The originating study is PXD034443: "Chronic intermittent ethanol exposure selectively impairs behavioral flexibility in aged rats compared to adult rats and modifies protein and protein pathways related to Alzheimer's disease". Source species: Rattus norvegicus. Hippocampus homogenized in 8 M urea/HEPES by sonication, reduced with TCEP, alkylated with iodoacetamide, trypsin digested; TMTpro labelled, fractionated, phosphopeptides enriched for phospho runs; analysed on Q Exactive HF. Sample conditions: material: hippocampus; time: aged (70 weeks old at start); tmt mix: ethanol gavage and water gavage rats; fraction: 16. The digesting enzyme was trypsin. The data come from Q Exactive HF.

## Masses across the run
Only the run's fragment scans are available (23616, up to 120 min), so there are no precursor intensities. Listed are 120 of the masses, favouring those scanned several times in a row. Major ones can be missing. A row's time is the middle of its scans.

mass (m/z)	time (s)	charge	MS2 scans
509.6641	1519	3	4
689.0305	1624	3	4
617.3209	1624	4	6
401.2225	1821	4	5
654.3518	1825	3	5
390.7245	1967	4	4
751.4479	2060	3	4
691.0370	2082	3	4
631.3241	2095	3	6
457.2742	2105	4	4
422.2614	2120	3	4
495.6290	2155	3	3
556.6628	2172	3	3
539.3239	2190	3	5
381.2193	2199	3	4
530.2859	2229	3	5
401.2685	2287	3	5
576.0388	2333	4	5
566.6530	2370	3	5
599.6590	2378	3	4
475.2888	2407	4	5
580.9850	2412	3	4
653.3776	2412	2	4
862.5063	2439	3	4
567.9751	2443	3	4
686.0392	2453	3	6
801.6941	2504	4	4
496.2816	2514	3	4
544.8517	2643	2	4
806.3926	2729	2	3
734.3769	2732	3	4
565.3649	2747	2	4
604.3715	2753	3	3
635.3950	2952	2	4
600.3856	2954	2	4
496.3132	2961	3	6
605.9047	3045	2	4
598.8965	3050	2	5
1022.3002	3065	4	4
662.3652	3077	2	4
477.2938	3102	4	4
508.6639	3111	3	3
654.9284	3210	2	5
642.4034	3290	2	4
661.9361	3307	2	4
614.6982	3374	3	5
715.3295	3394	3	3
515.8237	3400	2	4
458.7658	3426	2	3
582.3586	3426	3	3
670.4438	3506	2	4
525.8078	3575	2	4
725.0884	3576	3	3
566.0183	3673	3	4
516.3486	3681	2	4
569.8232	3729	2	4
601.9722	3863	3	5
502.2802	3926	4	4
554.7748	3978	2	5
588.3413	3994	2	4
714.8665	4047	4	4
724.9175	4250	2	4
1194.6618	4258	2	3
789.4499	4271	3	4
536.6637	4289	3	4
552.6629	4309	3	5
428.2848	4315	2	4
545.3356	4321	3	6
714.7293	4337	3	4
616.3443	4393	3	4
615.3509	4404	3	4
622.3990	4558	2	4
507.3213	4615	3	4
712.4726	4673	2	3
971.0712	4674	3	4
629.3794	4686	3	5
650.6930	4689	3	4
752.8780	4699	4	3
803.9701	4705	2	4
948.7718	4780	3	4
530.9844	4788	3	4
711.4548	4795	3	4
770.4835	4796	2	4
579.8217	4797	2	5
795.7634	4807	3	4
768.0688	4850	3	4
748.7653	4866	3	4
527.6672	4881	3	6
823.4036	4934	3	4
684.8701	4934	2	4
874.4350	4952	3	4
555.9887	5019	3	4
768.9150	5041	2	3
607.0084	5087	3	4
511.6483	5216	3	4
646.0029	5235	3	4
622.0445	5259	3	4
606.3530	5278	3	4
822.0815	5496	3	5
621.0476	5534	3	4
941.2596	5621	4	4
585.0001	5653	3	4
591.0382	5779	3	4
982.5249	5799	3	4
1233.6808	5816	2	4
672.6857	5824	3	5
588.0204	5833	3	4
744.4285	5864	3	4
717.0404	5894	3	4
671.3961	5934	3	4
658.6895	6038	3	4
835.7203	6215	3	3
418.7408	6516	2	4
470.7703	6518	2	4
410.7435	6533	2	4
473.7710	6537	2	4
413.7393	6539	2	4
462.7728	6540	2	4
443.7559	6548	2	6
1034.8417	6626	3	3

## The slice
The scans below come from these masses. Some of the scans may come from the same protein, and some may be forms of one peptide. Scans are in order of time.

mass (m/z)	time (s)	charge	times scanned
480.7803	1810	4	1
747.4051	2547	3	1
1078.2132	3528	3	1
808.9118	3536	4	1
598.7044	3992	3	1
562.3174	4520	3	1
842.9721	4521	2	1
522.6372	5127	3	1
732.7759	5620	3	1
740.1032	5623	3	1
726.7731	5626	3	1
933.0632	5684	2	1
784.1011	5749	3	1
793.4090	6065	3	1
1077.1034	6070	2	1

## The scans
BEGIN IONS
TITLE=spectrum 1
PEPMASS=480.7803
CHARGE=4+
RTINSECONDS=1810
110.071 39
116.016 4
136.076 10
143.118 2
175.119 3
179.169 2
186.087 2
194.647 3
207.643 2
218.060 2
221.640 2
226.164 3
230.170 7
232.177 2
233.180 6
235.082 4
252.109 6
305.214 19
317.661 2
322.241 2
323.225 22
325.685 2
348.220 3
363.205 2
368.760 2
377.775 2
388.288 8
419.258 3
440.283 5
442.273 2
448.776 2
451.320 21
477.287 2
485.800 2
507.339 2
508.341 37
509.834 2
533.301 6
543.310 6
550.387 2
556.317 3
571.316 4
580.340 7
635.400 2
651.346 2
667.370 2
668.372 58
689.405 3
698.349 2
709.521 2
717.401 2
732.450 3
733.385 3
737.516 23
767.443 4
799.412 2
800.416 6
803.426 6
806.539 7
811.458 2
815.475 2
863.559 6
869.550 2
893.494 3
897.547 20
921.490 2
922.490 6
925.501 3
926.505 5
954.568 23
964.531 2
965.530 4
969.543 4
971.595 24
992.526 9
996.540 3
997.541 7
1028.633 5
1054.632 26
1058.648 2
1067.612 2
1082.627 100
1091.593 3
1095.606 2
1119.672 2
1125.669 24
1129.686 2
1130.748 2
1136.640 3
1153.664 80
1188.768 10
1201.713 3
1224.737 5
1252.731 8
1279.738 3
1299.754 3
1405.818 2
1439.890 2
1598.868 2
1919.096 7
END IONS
Peptide candidates:
  [TMTpro]-K[TMTpro]C[Carbamidomethyl]GQAVC[Carbamidomethyl]GK[TMTpro] | 0.99
Peak assignments:
186.09 int(GQ)
218.06 int(C[Carbamidomethyl]G)
226.16 y1++
305.21 cleaved tag
451.32 y1
508.34 y2
533.30 b4-NH3++
651.35 y3-NH3
668.37 y3
709.52 a1
737.52 b1
767.44 y4
869.55 a2
897.55 b2
954.57 b3
1054.63 a4
1082.63 b4
1125.67 a5
1136.64 b5-NH3
1153.66 b5
1224.74 a6
1252.73 b6

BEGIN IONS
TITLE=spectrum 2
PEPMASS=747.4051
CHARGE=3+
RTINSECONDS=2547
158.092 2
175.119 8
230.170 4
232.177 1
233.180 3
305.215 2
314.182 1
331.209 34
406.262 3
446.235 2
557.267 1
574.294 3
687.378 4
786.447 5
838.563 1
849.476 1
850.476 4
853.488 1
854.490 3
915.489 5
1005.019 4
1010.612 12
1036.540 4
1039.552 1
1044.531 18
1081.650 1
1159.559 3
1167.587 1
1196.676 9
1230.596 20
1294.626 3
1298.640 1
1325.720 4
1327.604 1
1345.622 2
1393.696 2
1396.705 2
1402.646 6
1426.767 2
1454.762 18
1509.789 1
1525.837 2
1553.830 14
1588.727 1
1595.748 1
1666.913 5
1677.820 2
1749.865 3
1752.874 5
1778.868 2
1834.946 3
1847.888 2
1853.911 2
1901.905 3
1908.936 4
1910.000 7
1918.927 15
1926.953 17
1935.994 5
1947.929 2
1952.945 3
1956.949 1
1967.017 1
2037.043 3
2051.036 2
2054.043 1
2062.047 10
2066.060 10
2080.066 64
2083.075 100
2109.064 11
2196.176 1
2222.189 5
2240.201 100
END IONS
Peptide candidates:
  [TMTpro]-TK[TMTpro]GDADEEVIQDGVR | 0.99
Peak assignments:
158.09 y1-NH3
175.12 y1
305.22 cleaved tag
314.18 y3-NH3
331.21 y3
406.26 b1
446.24 y4
557.27 y5-NH3
574.29 y5
687.38 y6
786.45 y7
838.56 b2
915.49 y8
1010.61 b4
1044.53 y9
1081.65 b5
1159.56 y10
1196.68 b6
1230.60 y11
1325.72 b7
1327.60 y12-H2O
1345.62 y12
1402.65 y13
1426.77 a8
1454.76 b8
1525.84 a9
1553.83 b9
1666.91 b10
1834.95 y14
1910.00 b12
1967.02 b13
2240.20 precursor

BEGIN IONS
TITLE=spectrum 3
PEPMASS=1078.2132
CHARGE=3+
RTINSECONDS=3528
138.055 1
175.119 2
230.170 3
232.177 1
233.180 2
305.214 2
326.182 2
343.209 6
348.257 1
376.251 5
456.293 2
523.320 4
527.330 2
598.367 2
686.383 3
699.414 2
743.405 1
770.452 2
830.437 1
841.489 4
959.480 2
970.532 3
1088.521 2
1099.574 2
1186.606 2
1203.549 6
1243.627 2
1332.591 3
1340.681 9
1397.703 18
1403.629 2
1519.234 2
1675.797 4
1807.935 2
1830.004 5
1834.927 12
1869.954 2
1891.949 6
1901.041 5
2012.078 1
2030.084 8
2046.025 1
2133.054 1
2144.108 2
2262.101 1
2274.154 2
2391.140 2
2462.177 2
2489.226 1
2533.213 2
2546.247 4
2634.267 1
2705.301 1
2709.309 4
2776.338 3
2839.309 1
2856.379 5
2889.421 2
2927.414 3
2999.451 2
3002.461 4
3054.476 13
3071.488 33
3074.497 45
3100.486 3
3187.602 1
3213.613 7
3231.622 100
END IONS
Peptide candidates:
  [TMTpro]-AFYGSEEDEAK[TMTpro]GPGSEEAATAALPAR | 0.99
Peak assignments:
175.12 y1
305.21 cleaved tag
326.18 y3-NH3
343.21 y3
348.26 a1
376.25 b1
456.29 y4
523.32 b2
527.33 y5
598.37 y6
686.38 b3
699.41 y7
743.41 b4
770.45 y8
830.44 b5
841.49 y9
959.48 b6
970.53 y10
1088.52 b7
1099.57 y11
1186.61 y12
1203.55 b8
1243.63 y13
1332.59 b9
1340.68 y14
1397.70 y15
1403.63 b10
1830.00 y16
1901.04 y17
2012.08 y18-H2O
2030.08 y18
2274.15 y20

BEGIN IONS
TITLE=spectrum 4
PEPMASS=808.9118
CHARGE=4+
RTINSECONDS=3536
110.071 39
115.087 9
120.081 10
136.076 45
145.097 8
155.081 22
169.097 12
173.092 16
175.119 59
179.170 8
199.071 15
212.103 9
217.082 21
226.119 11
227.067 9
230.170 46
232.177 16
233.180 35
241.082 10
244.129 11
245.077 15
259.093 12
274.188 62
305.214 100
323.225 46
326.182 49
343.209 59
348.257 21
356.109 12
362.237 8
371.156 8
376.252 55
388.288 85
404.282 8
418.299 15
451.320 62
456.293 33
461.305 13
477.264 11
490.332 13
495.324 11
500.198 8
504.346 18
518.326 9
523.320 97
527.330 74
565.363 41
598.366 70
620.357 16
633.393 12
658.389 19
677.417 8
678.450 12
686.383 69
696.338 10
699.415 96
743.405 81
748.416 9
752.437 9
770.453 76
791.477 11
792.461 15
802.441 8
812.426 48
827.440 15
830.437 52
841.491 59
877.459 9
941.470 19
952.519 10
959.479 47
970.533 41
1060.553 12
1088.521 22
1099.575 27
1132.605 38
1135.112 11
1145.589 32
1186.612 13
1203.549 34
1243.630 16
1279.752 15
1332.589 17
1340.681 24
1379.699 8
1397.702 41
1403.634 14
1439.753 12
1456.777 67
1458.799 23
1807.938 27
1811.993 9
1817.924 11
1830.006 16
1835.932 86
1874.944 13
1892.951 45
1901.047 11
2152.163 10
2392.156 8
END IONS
Same neutral mass as scan 3, at another charge and at about the same time. The peaks in common include scan 3's y10, y11, y12, y13, y14, y15, y16 and y17.
Peptide candidates:
  [TMTpro]-AFYGSEEDEAK[TMTpro]GPGSEEAATAALPAR | 0.99
Peak assignments:
120.08 imm F
136.08 imm Y
145.10 int(AT-CO)
155.08 int(GP)
169.10 int(PA)
173.09 int(AT)
175.12 y1
199.07 int(SE-H2O)
212.10 int(GPG)
217.08 int(SE)
226.12 int(AAT-H2O)
227.07 int(ED-H2O)
241.08 int(EE-H2O)
244.13 int(AAT)
245.08 int(ED)
259.09 int(EE)
305.21 cleaved tag
326.18 y3-NH3
343.21 y3
348.26 a1
371.16 int(PGSE)
376.25 b1
456.29 y4
490.33 int(K[TMTpro]G)
495.32 a2
500.20 int(PGSEE)
504.35 int(AK[TMTpro])
523.32 b2
527.33 y5
598.37 y6
633.39 int(EAK[TMTpro])
658.39 a3
686.38 b3
699.42 y7
743.41 b4
748.42 int(DEAK[TMTpro])
752.44 y8-H2O
770.45 y8
802.44 a5
812.43 b5-H2O
830.44 b5
841.49 y9
941.47 b6-H2O
952.52 y10-H2O
959.48 b6
970.53 y10
1088.52 b7
1099.58 y11
1186.61 y12
1203.55 b8
1243.63 y13
1332.59 b9
1340.68 y14
1379.70 y15-H2O
1397.70 y15
1403.63 b10
1807.94 a11
1811.99 y16-H2O
1817.92 b11-H2O
1830.01 y16
1835.93 b11
1874.94 b12-H2O
1892.95 b12
1901.05 y17
2392.16 b17

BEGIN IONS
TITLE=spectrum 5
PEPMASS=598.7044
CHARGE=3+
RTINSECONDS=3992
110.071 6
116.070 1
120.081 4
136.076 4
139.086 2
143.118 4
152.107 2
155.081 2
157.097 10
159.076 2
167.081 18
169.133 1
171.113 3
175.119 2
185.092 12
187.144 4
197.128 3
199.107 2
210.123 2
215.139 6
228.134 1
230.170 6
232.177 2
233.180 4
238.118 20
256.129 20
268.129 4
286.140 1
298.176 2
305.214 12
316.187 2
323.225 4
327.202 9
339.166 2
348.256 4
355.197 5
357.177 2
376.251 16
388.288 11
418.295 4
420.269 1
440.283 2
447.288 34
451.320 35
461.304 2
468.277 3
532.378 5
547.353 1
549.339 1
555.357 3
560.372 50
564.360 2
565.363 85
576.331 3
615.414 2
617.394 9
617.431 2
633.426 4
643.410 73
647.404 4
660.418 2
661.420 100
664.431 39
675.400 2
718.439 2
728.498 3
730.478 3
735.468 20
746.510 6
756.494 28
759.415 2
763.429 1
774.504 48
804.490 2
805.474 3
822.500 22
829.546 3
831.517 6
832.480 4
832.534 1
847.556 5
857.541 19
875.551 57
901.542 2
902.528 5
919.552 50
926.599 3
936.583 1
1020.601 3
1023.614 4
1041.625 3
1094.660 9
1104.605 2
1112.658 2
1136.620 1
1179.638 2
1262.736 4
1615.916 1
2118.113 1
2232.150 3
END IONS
Peptide candidates:
  [TMTpro]-AALTLTPSAVNK[TMTpro] | 0.99
Peak assignments:
143.12 int(AV-CO)
157.10 int(PS-CO)
159.08 int(SA)
167.08 int(PS-H2O)
171.11 int(AV)
185.09 int(PS)
187.14 int(LT-CO)
197.13 int(LT-H2O)
199.11 int(TP)
215.14 int(LT)
238.12 int(PSA-H2O)
256.13 int(PSA)
268.13 int(TPS-H2O)
286.14 int(TPS)
298.18 int(TLT-H2O)
305.21 cleaved tag
316.19 int(TLT)
348.26 a1
355.20 int(PSAV)
357.18 int(TPSA)
376.25 b1
447.29 b2
451.32 y1
532.38 a3
547.35 y2-H2O
560.37 b3
565.36 y2
633.43 a4
643.41 b4-H2O
647.40 y3-NH3
661.42 b4
664.43 y3
718.44 y4-NH3
735.47 y4
746.51 a5
756.49 b5-H2O
774.50 b5
804.49 y5-H2O
805.47 y5-NH3
822.50 y5
847.56 a6
857.54 b6-H2O
875.55 b6
901.54 y6-H2O
902.53 y6-NH3
919.55 y6
1020.60 y7
1041.63 b8-H2O
1112.66 b9-H2O

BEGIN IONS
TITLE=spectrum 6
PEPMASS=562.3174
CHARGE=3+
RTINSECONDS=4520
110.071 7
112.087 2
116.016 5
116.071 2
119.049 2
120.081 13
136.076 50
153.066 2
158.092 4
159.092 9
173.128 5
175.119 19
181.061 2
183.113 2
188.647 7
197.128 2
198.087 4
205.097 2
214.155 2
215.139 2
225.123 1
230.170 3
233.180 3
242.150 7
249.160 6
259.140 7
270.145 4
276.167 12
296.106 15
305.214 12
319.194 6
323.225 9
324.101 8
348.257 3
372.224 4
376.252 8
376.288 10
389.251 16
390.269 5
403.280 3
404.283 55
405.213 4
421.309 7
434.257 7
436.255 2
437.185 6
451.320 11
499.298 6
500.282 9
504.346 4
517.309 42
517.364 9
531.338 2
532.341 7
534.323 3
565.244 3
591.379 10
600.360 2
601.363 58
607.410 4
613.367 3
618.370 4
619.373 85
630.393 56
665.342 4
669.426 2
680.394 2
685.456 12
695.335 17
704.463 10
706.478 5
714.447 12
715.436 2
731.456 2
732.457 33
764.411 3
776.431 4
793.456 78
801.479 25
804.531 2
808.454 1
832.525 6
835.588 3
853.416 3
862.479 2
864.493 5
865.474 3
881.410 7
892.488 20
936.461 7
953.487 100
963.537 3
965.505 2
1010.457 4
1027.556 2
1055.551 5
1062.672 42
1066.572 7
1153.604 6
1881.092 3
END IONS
Peptide candidates:
  [TMTpro]-VQSLC[Carbamidomethyl]YLQLTR | 0.99
Peak assignments:
112.09 imm R-NH3
136.08 imm Y
158.09 y1-NH3
175.12 y1
197.13 int(LT-H2O)
214.16 int(LQ-CO)
215.14 int(LT)
242.15 int(LQ)
259.14 y2-NH3
276.17 y2
296.11 int(C[Carbamidomethyl]Y-CO)
305.21 cleaved tag
324.10 int(C[Carbamidomethyl]Y)
372.22 y3-NH3
376.29 a1
389.25 y3
404.28 b1
405.21 int(YLQ)
437.19 int(LC[Carbamidomethyl]Y)
499.30 y4-H2O
500.28 y4-NH3
504.35 a2
517.31 y4
532.34 b2
565.24 int(C[Carbamidomethyl]YLQ)
591.38 a3
601.36 b3-H2O
613.37 y5-NH3
619.37 b3
630.39 y5
704.46 a4
714.45 b4-H2O
715.44 b4-NH3
732.46 b4
776.43 y6-NH3
793.46 y6
864.49 a5
892.49 b5
936.46 y7-NH3
953.49 y7
1027.56 a6
1055.55 b6
1066.57 y8
1153.60 y9

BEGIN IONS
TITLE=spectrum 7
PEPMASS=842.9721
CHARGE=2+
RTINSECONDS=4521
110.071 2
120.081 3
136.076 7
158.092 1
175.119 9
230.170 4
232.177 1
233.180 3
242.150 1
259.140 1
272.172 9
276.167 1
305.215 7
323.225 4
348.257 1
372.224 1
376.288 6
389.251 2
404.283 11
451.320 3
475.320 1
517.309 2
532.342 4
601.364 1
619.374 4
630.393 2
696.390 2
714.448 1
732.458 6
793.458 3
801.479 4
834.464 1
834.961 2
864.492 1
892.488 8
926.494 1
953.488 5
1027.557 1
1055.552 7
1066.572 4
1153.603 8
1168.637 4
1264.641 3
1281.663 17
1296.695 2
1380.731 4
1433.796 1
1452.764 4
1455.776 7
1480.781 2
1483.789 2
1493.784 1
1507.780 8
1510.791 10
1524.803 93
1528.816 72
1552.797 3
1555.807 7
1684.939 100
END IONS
The same neutral mass as scan 6, at another charge and at about the same time. Shared peaks include that scan's y2, y3, y4, y5, y6, y7, y8 and y9.
Peptide candidates:
  [TMTpro]-VQSLC[Carbamidomethyl]YLQLTR | 0.99
Peak assignments:
136.08 imm Y
158.09 y1-NH3
175.12 y1
259.14 y2-NH3
276.17 y2
305.22 cleaved tag
372.22 y3-NH3
376.29 a1
389.25 y3
404.28 b1
517.31 y4
532.34 b2
601.36 b3-H2O
619.37 b3
630.39 y5
714.45 b4-H2O
732.46 b4
793.46 y6
834.46 precursor-NH3++
834.96 precursor-NH3++ isotope
864.49 a5
892.49 b5
953.49 y7
1027.56 a6
1055.55 b6
1066.57 y8
1153.60 y9
1168.64 b7
1264.64 y10-NH3
1281.66 y10
1296.70 b8
1684.94 precursor

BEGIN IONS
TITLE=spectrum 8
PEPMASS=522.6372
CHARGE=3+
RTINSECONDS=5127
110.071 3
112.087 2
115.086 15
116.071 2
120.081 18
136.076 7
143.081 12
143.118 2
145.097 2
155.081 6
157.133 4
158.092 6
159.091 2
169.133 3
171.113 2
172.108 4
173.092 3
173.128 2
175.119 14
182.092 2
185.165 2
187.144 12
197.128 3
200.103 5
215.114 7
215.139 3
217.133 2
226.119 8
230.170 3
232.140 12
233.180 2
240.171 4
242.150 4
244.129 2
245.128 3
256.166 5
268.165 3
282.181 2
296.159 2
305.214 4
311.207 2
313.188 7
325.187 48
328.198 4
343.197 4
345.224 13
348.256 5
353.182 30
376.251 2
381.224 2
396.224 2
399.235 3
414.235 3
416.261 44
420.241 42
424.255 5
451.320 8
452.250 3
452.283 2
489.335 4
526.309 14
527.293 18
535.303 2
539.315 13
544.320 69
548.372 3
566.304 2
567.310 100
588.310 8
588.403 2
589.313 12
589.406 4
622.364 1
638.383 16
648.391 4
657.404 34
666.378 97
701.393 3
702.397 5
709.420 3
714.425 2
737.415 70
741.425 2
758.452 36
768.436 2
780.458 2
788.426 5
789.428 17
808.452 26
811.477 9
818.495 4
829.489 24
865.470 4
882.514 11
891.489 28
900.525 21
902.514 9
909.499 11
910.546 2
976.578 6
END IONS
Peptide candidates:
  [TMTpro]-DFVAATIQAIGR | 0.99
Peak assignments:
112.09 imm R-NH3
115.09 int(AA-CO)
120.08 imm F
143.08 int(AA)
143.12 int(VA-CO)
145.10 int(AT-CO)
155.08 int(AT-H2O)
158.09 y1-NH3
171.11 int(VA)
172.11 int(QA-CO)
173.09 int(AT)
175.12 y1
187.14 int(TI-CO)
197.13 int(TI-H2O)
200.10 int(QA)
215.11 y2-NH3
215.14 int(TI)
226.12 int(AAT-H2O)
232.14 y2
242.15 int(IQ)
244.13 int(AAT)
305.21 cleaved tag
313.19 int(IQA)
325.19 int(TIQ-H2O)
328.20 y3-NH3
343.20 int(TIQ)
345.22 y3
399.24 y4-NH3
414.24 int(ATIQ)
416.26 y4
420.24 b1
527.29 y5-NH3
539.32 a2
544.32 y5
567.31 b2
638.38 a3
657.40 y6
666.38 b3
709.42 a4
737.42 b4
741.43 y7-NH3
758.45 y7
780.46 a5
808.45 b5
811.48 y8-H2O
829.49 y8
882.51 y9-H2O
891.49 b6-H2O
900.53 y9
909.50 b6

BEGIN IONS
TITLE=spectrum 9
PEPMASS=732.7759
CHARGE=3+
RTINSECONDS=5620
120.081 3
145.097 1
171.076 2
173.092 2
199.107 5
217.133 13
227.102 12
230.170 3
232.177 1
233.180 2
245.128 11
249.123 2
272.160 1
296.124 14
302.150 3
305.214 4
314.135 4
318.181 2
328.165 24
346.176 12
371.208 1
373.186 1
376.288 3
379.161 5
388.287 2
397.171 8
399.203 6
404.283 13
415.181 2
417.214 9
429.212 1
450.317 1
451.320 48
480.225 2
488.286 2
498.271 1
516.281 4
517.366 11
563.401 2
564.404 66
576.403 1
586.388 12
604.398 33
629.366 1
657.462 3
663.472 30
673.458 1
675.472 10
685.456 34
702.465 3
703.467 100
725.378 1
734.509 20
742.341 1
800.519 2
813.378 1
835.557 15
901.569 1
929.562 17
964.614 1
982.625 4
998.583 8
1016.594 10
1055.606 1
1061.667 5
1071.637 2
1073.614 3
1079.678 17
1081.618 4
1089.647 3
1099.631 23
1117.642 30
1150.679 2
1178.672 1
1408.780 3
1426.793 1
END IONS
Peptide candidates:
  [TMTpro]-VLSVPESTPFTAVLK[TMTpro] | 0.99
Peak assignments:
120.08 imm F
145.10 int(TA-CO)
173.09 int(TA)
199.11 int(TP)
217.13 int(PF-CO)
227.10 int(PE)
245.13 int(PF)
249.12 int(FT)
272.16 int(TAV)
296.12 int(PES-H2O)
305.21 cleaved tag
314.14 int(PES)
328.17 int(TPF-H2O)
346.18 int(TPF)
376.29 a1
404.28 b1
415.18 int(PEST)
417.21 int(PFTA)
451.32 y1
516.28 int(PFTAV)
517.37 b2
564.40 y2
576.40 a3
586.39 b3-H2O
604.40 b3
629.37 int(PFTAVL)
663.47 y3
675.47 a4
685.46 b4-H2O
703.47 b4
734.51 y4
800.52 b5
835.56 y5
901.57 a6
929.56 b6
964.61 y6-H2O
982.63 y6
998.58 b7-H2O
1016.59 b7
1061.67 y7-H2O
1079.68 y7
1089.65 a8
1099.63 b8-H2O
1117.64 b8

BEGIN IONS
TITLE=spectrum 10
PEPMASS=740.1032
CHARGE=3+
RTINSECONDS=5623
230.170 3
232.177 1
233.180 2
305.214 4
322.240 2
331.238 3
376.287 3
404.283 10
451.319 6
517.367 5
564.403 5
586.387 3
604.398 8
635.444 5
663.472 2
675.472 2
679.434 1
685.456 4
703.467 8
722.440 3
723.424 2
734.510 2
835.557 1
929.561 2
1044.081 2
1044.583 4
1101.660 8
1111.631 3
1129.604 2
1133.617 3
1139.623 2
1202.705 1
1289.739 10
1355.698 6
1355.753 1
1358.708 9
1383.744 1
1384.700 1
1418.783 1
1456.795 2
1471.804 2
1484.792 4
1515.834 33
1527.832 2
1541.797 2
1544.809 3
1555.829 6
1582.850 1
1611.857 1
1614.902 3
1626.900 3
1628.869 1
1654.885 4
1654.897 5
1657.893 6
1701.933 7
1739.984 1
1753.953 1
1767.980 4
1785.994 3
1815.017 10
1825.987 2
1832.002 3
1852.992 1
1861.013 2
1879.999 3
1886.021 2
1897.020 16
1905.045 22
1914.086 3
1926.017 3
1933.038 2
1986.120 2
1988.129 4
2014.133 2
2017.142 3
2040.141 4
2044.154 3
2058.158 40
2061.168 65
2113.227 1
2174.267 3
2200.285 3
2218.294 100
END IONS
Peptide candidates: no reliable match

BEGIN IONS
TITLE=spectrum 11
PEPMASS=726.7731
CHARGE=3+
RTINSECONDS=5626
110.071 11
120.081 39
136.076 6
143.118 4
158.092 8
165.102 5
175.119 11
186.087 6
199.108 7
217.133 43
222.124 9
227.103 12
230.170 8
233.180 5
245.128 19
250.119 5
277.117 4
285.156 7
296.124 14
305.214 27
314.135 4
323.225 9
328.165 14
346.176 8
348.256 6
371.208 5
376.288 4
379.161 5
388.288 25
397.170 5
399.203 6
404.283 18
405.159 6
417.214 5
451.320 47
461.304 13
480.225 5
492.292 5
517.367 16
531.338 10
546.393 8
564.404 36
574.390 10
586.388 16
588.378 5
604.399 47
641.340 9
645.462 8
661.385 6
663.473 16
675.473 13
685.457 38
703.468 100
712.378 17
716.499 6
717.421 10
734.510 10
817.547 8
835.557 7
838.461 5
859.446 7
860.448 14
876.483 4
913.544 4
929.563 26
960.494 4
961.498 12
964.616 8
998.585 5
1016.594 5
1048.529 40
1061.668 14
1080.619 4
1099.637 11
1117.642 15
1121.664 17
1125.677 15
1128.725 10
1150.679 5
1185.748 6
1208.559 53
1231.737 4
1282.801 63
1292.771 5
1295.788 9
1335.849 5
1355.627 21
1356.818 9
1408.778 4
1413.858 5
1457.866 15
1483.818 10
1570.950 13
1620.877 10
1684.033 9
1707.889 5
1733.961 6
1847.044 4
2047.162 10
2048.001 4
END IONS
Compared with scan 9, the neutral mass is about 18.01 Da lighter. Shared peaks include scan 9's b4, b6, b7, b8, y1, y2, y3 and y4. Moved by the same mass: scan 9's y5 to 817.55, y6 to 964.62, y7 to 1061.67.
Peptide candidates:
  [TMTpro]-VLSVPESTPFT[Dehydrated]AVLK[TMTpro] | 0.75
Peak assignments:
120.08 imm F
296.12 int(PES-H2O)
305.21 cleaved tag
314.14 int(PES)
328.17 int(PFT[Dehydrated])
346.18 int(TPF)
376.29 a1
399.20 int(PFT[Dehydrated]A)
404.28 b1
451.32 y1
517.37 b2
531.34 y7++
546.39 y2-H2O
564.40 y2
586.39 b3-H2O
604.40 b3
645.46 y3-H2O
663.47 y3
675.47 a4
685.46 b4-H2O
703.47 b4
716.50 y4-H2O
734.51 y4
817.55 y5
929.56 b6
964.62 y6
998.59 b7-H2O
1016.59 b7
1061.67 y7
1099.64 b8-H2O
1117.64 b8
1231.74 y9-H2O

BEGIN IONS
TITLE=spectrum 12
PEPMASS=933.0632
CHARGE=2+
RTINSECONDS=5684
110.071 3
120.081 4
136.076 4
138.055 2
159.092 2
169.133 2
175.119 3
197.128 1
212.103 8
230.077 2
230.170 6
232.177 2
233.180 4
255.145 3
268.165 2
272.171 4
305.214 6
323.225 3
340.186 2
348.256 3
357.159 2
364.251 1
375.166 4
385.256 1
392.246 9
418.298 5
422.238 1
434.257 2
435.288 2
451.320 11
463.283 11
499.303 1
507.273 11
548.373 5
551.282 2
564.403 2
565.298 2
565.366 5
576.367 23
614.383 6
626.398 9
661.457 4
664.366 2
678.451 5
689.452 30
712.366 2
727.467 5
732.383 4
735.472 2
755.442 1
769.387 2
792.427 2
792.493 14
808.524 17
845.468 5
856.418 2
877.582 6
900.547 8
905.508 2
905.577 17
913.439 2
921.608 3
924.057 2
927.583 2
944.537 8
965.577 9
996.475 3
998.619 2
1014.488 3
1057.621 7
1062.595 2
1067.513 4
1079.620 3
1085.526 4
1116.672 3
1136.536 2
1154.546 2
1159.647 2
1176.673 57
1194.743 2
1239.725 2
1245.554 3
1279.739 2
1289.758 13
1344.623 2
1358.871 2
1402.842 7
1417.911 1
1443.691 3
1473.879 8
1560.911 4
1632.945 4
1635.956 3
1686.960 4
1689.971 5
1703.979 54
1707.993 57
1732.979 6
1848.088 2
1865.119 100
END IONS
Peptide candidates:
  [TMTpro]-SALLPNPLELQLPR | 0.99
Peak assignments:
175.12 y1
255.15 y2-NH3
272.17 y2
305.21 cleaved tag
340.19 int(PLE)
364.25 a1
385.26 y3
392.25 b1
422.24 int(LPNP)
435.29 a2
463.28 b2
548.37 a3
551.28 int(PNPLE)
576.37 b3
626.40 y5
661.46 a4
664.37 int(PNPLEL)
689.45 b4
755.44 y6
900.55 b6
924.06 precursor-H2O++
965.58 y8
1062.60 y9-NH3
1079.62 y9
1159.65 y10-NH3
1176.67 y10
1239.73 b9
1289.76 y11
1402.84 y12
1473.88 y13
1865.12 precursor

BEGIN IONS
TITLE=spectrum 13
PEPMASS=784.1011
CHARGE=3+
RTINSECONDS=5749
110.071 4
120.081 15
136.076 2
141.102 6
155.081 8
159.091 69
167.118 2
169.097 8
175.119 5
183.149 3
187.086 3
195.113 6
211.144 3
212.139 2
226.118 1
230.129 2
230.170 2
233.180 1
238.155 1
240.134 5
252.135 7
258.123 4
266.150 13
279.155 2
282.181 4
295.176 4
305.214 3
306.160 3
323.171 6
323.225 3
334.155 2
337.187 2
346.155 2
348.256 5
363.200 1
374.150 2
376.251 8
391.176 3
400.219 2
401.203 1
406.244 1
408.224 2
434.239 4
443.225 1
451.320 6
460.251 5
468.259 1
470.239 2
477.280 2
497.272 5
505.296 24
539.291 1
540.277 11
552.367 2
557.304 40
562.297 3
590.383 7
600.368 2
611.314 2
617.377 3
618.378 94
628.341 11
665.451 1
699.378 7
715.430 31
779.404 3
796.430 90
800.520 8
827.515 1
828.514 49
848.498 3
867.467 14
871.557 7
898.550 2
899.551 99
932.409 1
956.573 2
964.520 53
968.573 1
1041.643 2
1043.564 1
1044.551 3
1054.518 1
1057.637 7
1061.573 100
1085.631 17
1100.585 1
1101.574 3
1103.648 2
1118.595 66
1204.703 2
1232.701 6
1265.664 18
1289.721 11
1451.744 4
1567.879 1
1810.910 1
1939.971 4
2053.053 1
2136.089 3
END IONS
Peptide candidates:
  [TMTpro]-AELPLAWFGPPAPAAPPSTR | 0.99
Peak assignments:
120.08 imm F
141.10 int(PA-CO)
155.08 int(GP)
159.09 imm W
167.12 int(PP-CO)
169.10 int(PA)
175.12 y1
183.15 int(LP-CO)
195.11 int(PP)
211.14 int(LP)
230.13 int(AW-CO)
240.13 int(APA)
252.14 int(GPP)
258.12 int(AW)
266.15 int(PPA)
279.16 y5++
282.18 int(PLA)
305.21 cleaved tag
306.16 y6-NH3++
323.17 int(GPPA)
334.16 int(WF)
337.19 int(PAPA)
348.26 a1
363.20 y3
376.25 b1
391.18 int(WFG)
408.22 int(PAPAA)
434.24 y9++
443.23 y4-NH3
460.25 y4
468.26 int(PLAW)
505.30 b2
539.29 y5-H2O
540.28 y5-NH3
557.30 y5
590.38 a3
600.37 b3-H2O
611.31 y6-NH3
618.38 b3
628.34 y6
699.38 y7
715.43 b4
779.40 y8-NH3
796.43 y8
800.52 a5
828.51 b5
867.47 y9
871.56 a6
899.55 b6
964.52 y10
1043.56 y11-H2O
1044.55 y11-NH3
1057.64 a7
1061.57 y11
1085.63 b7
1100.59 y12-H2O
1101.57 y12-NH3
1118.60 y12
1204.70 a8
1232.70 b8
1265.66 y13
1289.72 b9
1451.74 y14

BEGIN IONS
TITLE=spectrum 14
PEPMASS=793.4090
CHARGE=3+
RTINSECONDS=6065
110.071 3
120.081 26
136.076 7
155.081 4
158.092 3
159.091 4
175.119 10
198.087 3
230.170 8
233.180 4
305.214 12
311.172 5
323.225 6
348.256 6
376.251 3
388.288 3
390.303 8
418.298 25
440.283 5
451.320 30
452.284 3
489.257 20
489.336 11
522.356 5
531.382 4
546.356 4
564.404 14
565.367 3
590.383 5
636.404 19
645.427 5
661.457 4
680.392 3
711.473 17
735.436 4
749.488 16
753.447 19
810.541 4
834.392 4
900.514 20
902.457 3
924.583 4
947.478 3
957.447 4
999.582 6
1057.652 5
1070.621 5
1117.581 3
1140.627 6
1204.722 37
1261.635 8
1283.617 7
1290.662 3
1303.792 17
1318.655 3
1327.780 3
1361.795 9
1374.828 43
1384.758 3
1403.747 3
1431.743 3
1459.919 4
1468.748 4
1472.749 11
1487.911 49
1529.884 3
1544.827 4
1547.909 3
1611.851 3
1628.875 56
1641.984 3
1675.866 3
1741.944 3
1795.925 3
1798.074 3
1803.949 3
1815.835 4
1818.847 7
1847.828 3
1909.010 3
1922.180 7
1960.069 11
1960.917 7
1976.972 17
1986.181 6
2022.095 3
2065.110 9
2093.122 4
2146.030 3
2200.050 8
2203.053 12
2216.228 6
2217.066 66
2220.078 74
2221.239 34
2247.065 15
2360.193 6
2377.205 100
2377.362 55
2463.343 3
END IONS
Peptide candidates:
  [TMTpro]-LLFSGASDNSIIMWDIGGR with a sodium ion in place of a proton (+21.982 Da); the site is not settled | 0.40
Peak assignments:
120.08 imm F
158.09 y1-NH3
159.09 imm W
175.12 y1
305.21 cleaved tag
390.30 a1
418.30 b1
531.38 b2
834.39 y7
947.48 y8
1117.58 b8
1261.64 y11
1290.66 a10
1318.66 b10
1403.75 a11
1431.74 b11
1544.83 b12
1675.87 b13
1847.83 y17
1960.92 y18
1976.97 b15

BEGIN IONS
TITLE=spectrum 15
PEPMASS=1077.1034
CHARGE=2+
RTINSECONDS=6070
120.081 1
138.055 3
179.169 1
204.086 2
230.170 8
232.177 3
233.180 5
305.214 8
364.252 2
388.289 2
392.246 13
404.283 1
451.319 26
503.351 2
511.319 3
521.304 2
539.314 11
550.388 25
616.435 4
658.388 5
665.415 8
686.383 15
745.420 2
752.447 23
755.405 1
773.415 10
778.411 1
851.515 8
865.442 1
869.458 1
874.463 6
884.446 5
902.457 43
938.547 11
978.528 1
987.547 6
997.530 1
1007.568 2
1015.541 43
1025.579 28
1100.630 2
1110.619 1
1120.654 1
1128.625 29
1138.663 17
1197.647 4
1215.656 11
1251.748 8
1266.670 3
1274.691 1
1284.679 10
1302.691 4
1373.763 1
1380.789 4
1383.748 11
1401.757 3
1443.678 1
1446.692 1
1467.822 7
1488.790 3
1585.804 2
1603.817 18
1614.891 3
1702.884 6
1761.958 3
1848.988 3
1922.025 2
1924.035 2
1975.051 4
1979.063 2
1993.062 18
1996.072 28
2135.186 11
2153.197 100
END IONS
Peptide candidates:
  [TMTpro]-SFFSEIISSVSDVK[TMTpro] | 0.99
Peak assignments:
120.08 imm F
305.21 cleaved tag
364.25 a1
392.25 b1
451.32 y1
511.32 a2
521.30 b2-H2O
539.31 b2
550.39 y2
658.39 a3
665.42 y3
686.38 b3
745.42 a4
752.45 y4
755.41 b4-H2O
773.42 b4
851.52 y5
874.46 a5
884.45 b5-H2O
902.46 b5
938.55 y6
987.55 a6
997.53 b6-H2O
1007.57 y7-H2O
1015.54 b6
1025.58 y7
1100.63 a7
1110.62 b7-H2O
1120.65 y8-H2O
1128.63 b7
1138.66 y8
1197.65 b8-H2O
1215.66 b8
1251.75 y9
1274.69 a9
1284.68 b9-H2O
1302.69 b9
1373.76 a10
1380.79 y10
1383.75 b10-H2O
1401.76 b10
1467.82 y11
1488.79 b11
1585.80 b12-H2O
1603.82 b12
1614.89 y12
1702.88 b13
1761.96 y13
2153.20 precursor

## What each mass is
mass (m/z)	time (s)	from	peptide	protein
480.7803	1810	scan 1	[TMTpro]-K[TMTpro]C[Carbamidomethyl]GQAVC[Carbamidomethyl]GK[TMTpro]	Wdfy1
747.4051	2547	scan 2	[TMTpro]-TK[TMTpro]GDADEEVIQDGVR	Isca1
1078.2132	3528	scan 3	[TMTpro]-AFYGSEEDEAK[TMTpro]GPGSEEAATAALPAR	Ap3b2
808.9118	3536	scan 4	[TMTpro]-AFYGSEEDEAK[TMTpro]GPGSEEAATAALPAR	Ap3b2
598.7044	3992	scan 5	[TMTpro]-AALTLTPSAVNK[TMTpro]	Isca1
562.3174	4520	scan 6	[TMTpro]-VQSLC[Carbamidomethyl]YLQLTR	Wdfy1
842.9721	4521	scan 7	[TMTpro]-VQSLC[Carbamidomethyl]YLQLTR	Wdfy1
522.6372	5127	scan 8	[TMTpro]-DFVAATIQAIGR	Ap3b2
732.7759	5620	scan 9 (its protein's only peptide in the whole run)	[TMTpro]-VLSVPESTPFTAVLK[TMTpro]	Ufm1 (rests on one peptide)
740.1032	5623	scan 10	unlabelled	-
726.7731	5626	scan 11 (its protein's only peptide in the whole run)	[TMTpro]-VLSVPESTPFT[Dehydrated]AVLK[TMTpro] (uncertain)	Ufm1, if the peptide is right (rests on one peptide)
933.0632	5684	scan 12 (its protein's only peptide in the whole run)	[TMTpro]-SALLPNPLELQLPR	Inppl1 (rests on one peptide)
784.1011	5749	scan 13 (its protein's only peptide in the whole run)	[TMTpro]-AELPLAWFGPPAPAAPPSTR	Tmem132e (rests on one peptide)
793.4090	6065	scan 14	[TMTpro]-LLFSGASDNSIIMWDIGGR with a sodium ion in place of a proton (+21.982 Da); the site is not settled (only a guess)	Wdfy1, if the peptide is right
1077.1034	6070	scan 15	[TMTpro]-SFFSEIISSVSDVK[TMTpro]	Ppp2r2c

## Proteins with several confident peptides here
- Scans 1, 6 and 7: 2 peptides of WD repeat and FYVE domain-containing protein 1 (Wdfy1, A0A0G2K3L8). These scans cover residues 245-255 and 316-324 of its 410 residues. Scan 14 may belong here too.
- Scans 2 and 5: 2 peptides of Iron-sulfur cluster assembly 1 homolog, mitochondrial (Isca1, Q80W96). These scans cover residues 23-34 and 69-83 of its 129 residues.
- Scans 3, 4 and 8: 2 peptides of AP-3 complex subunit beta (Ap3b2, A0ABK0LE23). These scans cover residues 311-336 and 467-478 of its 1125 residues.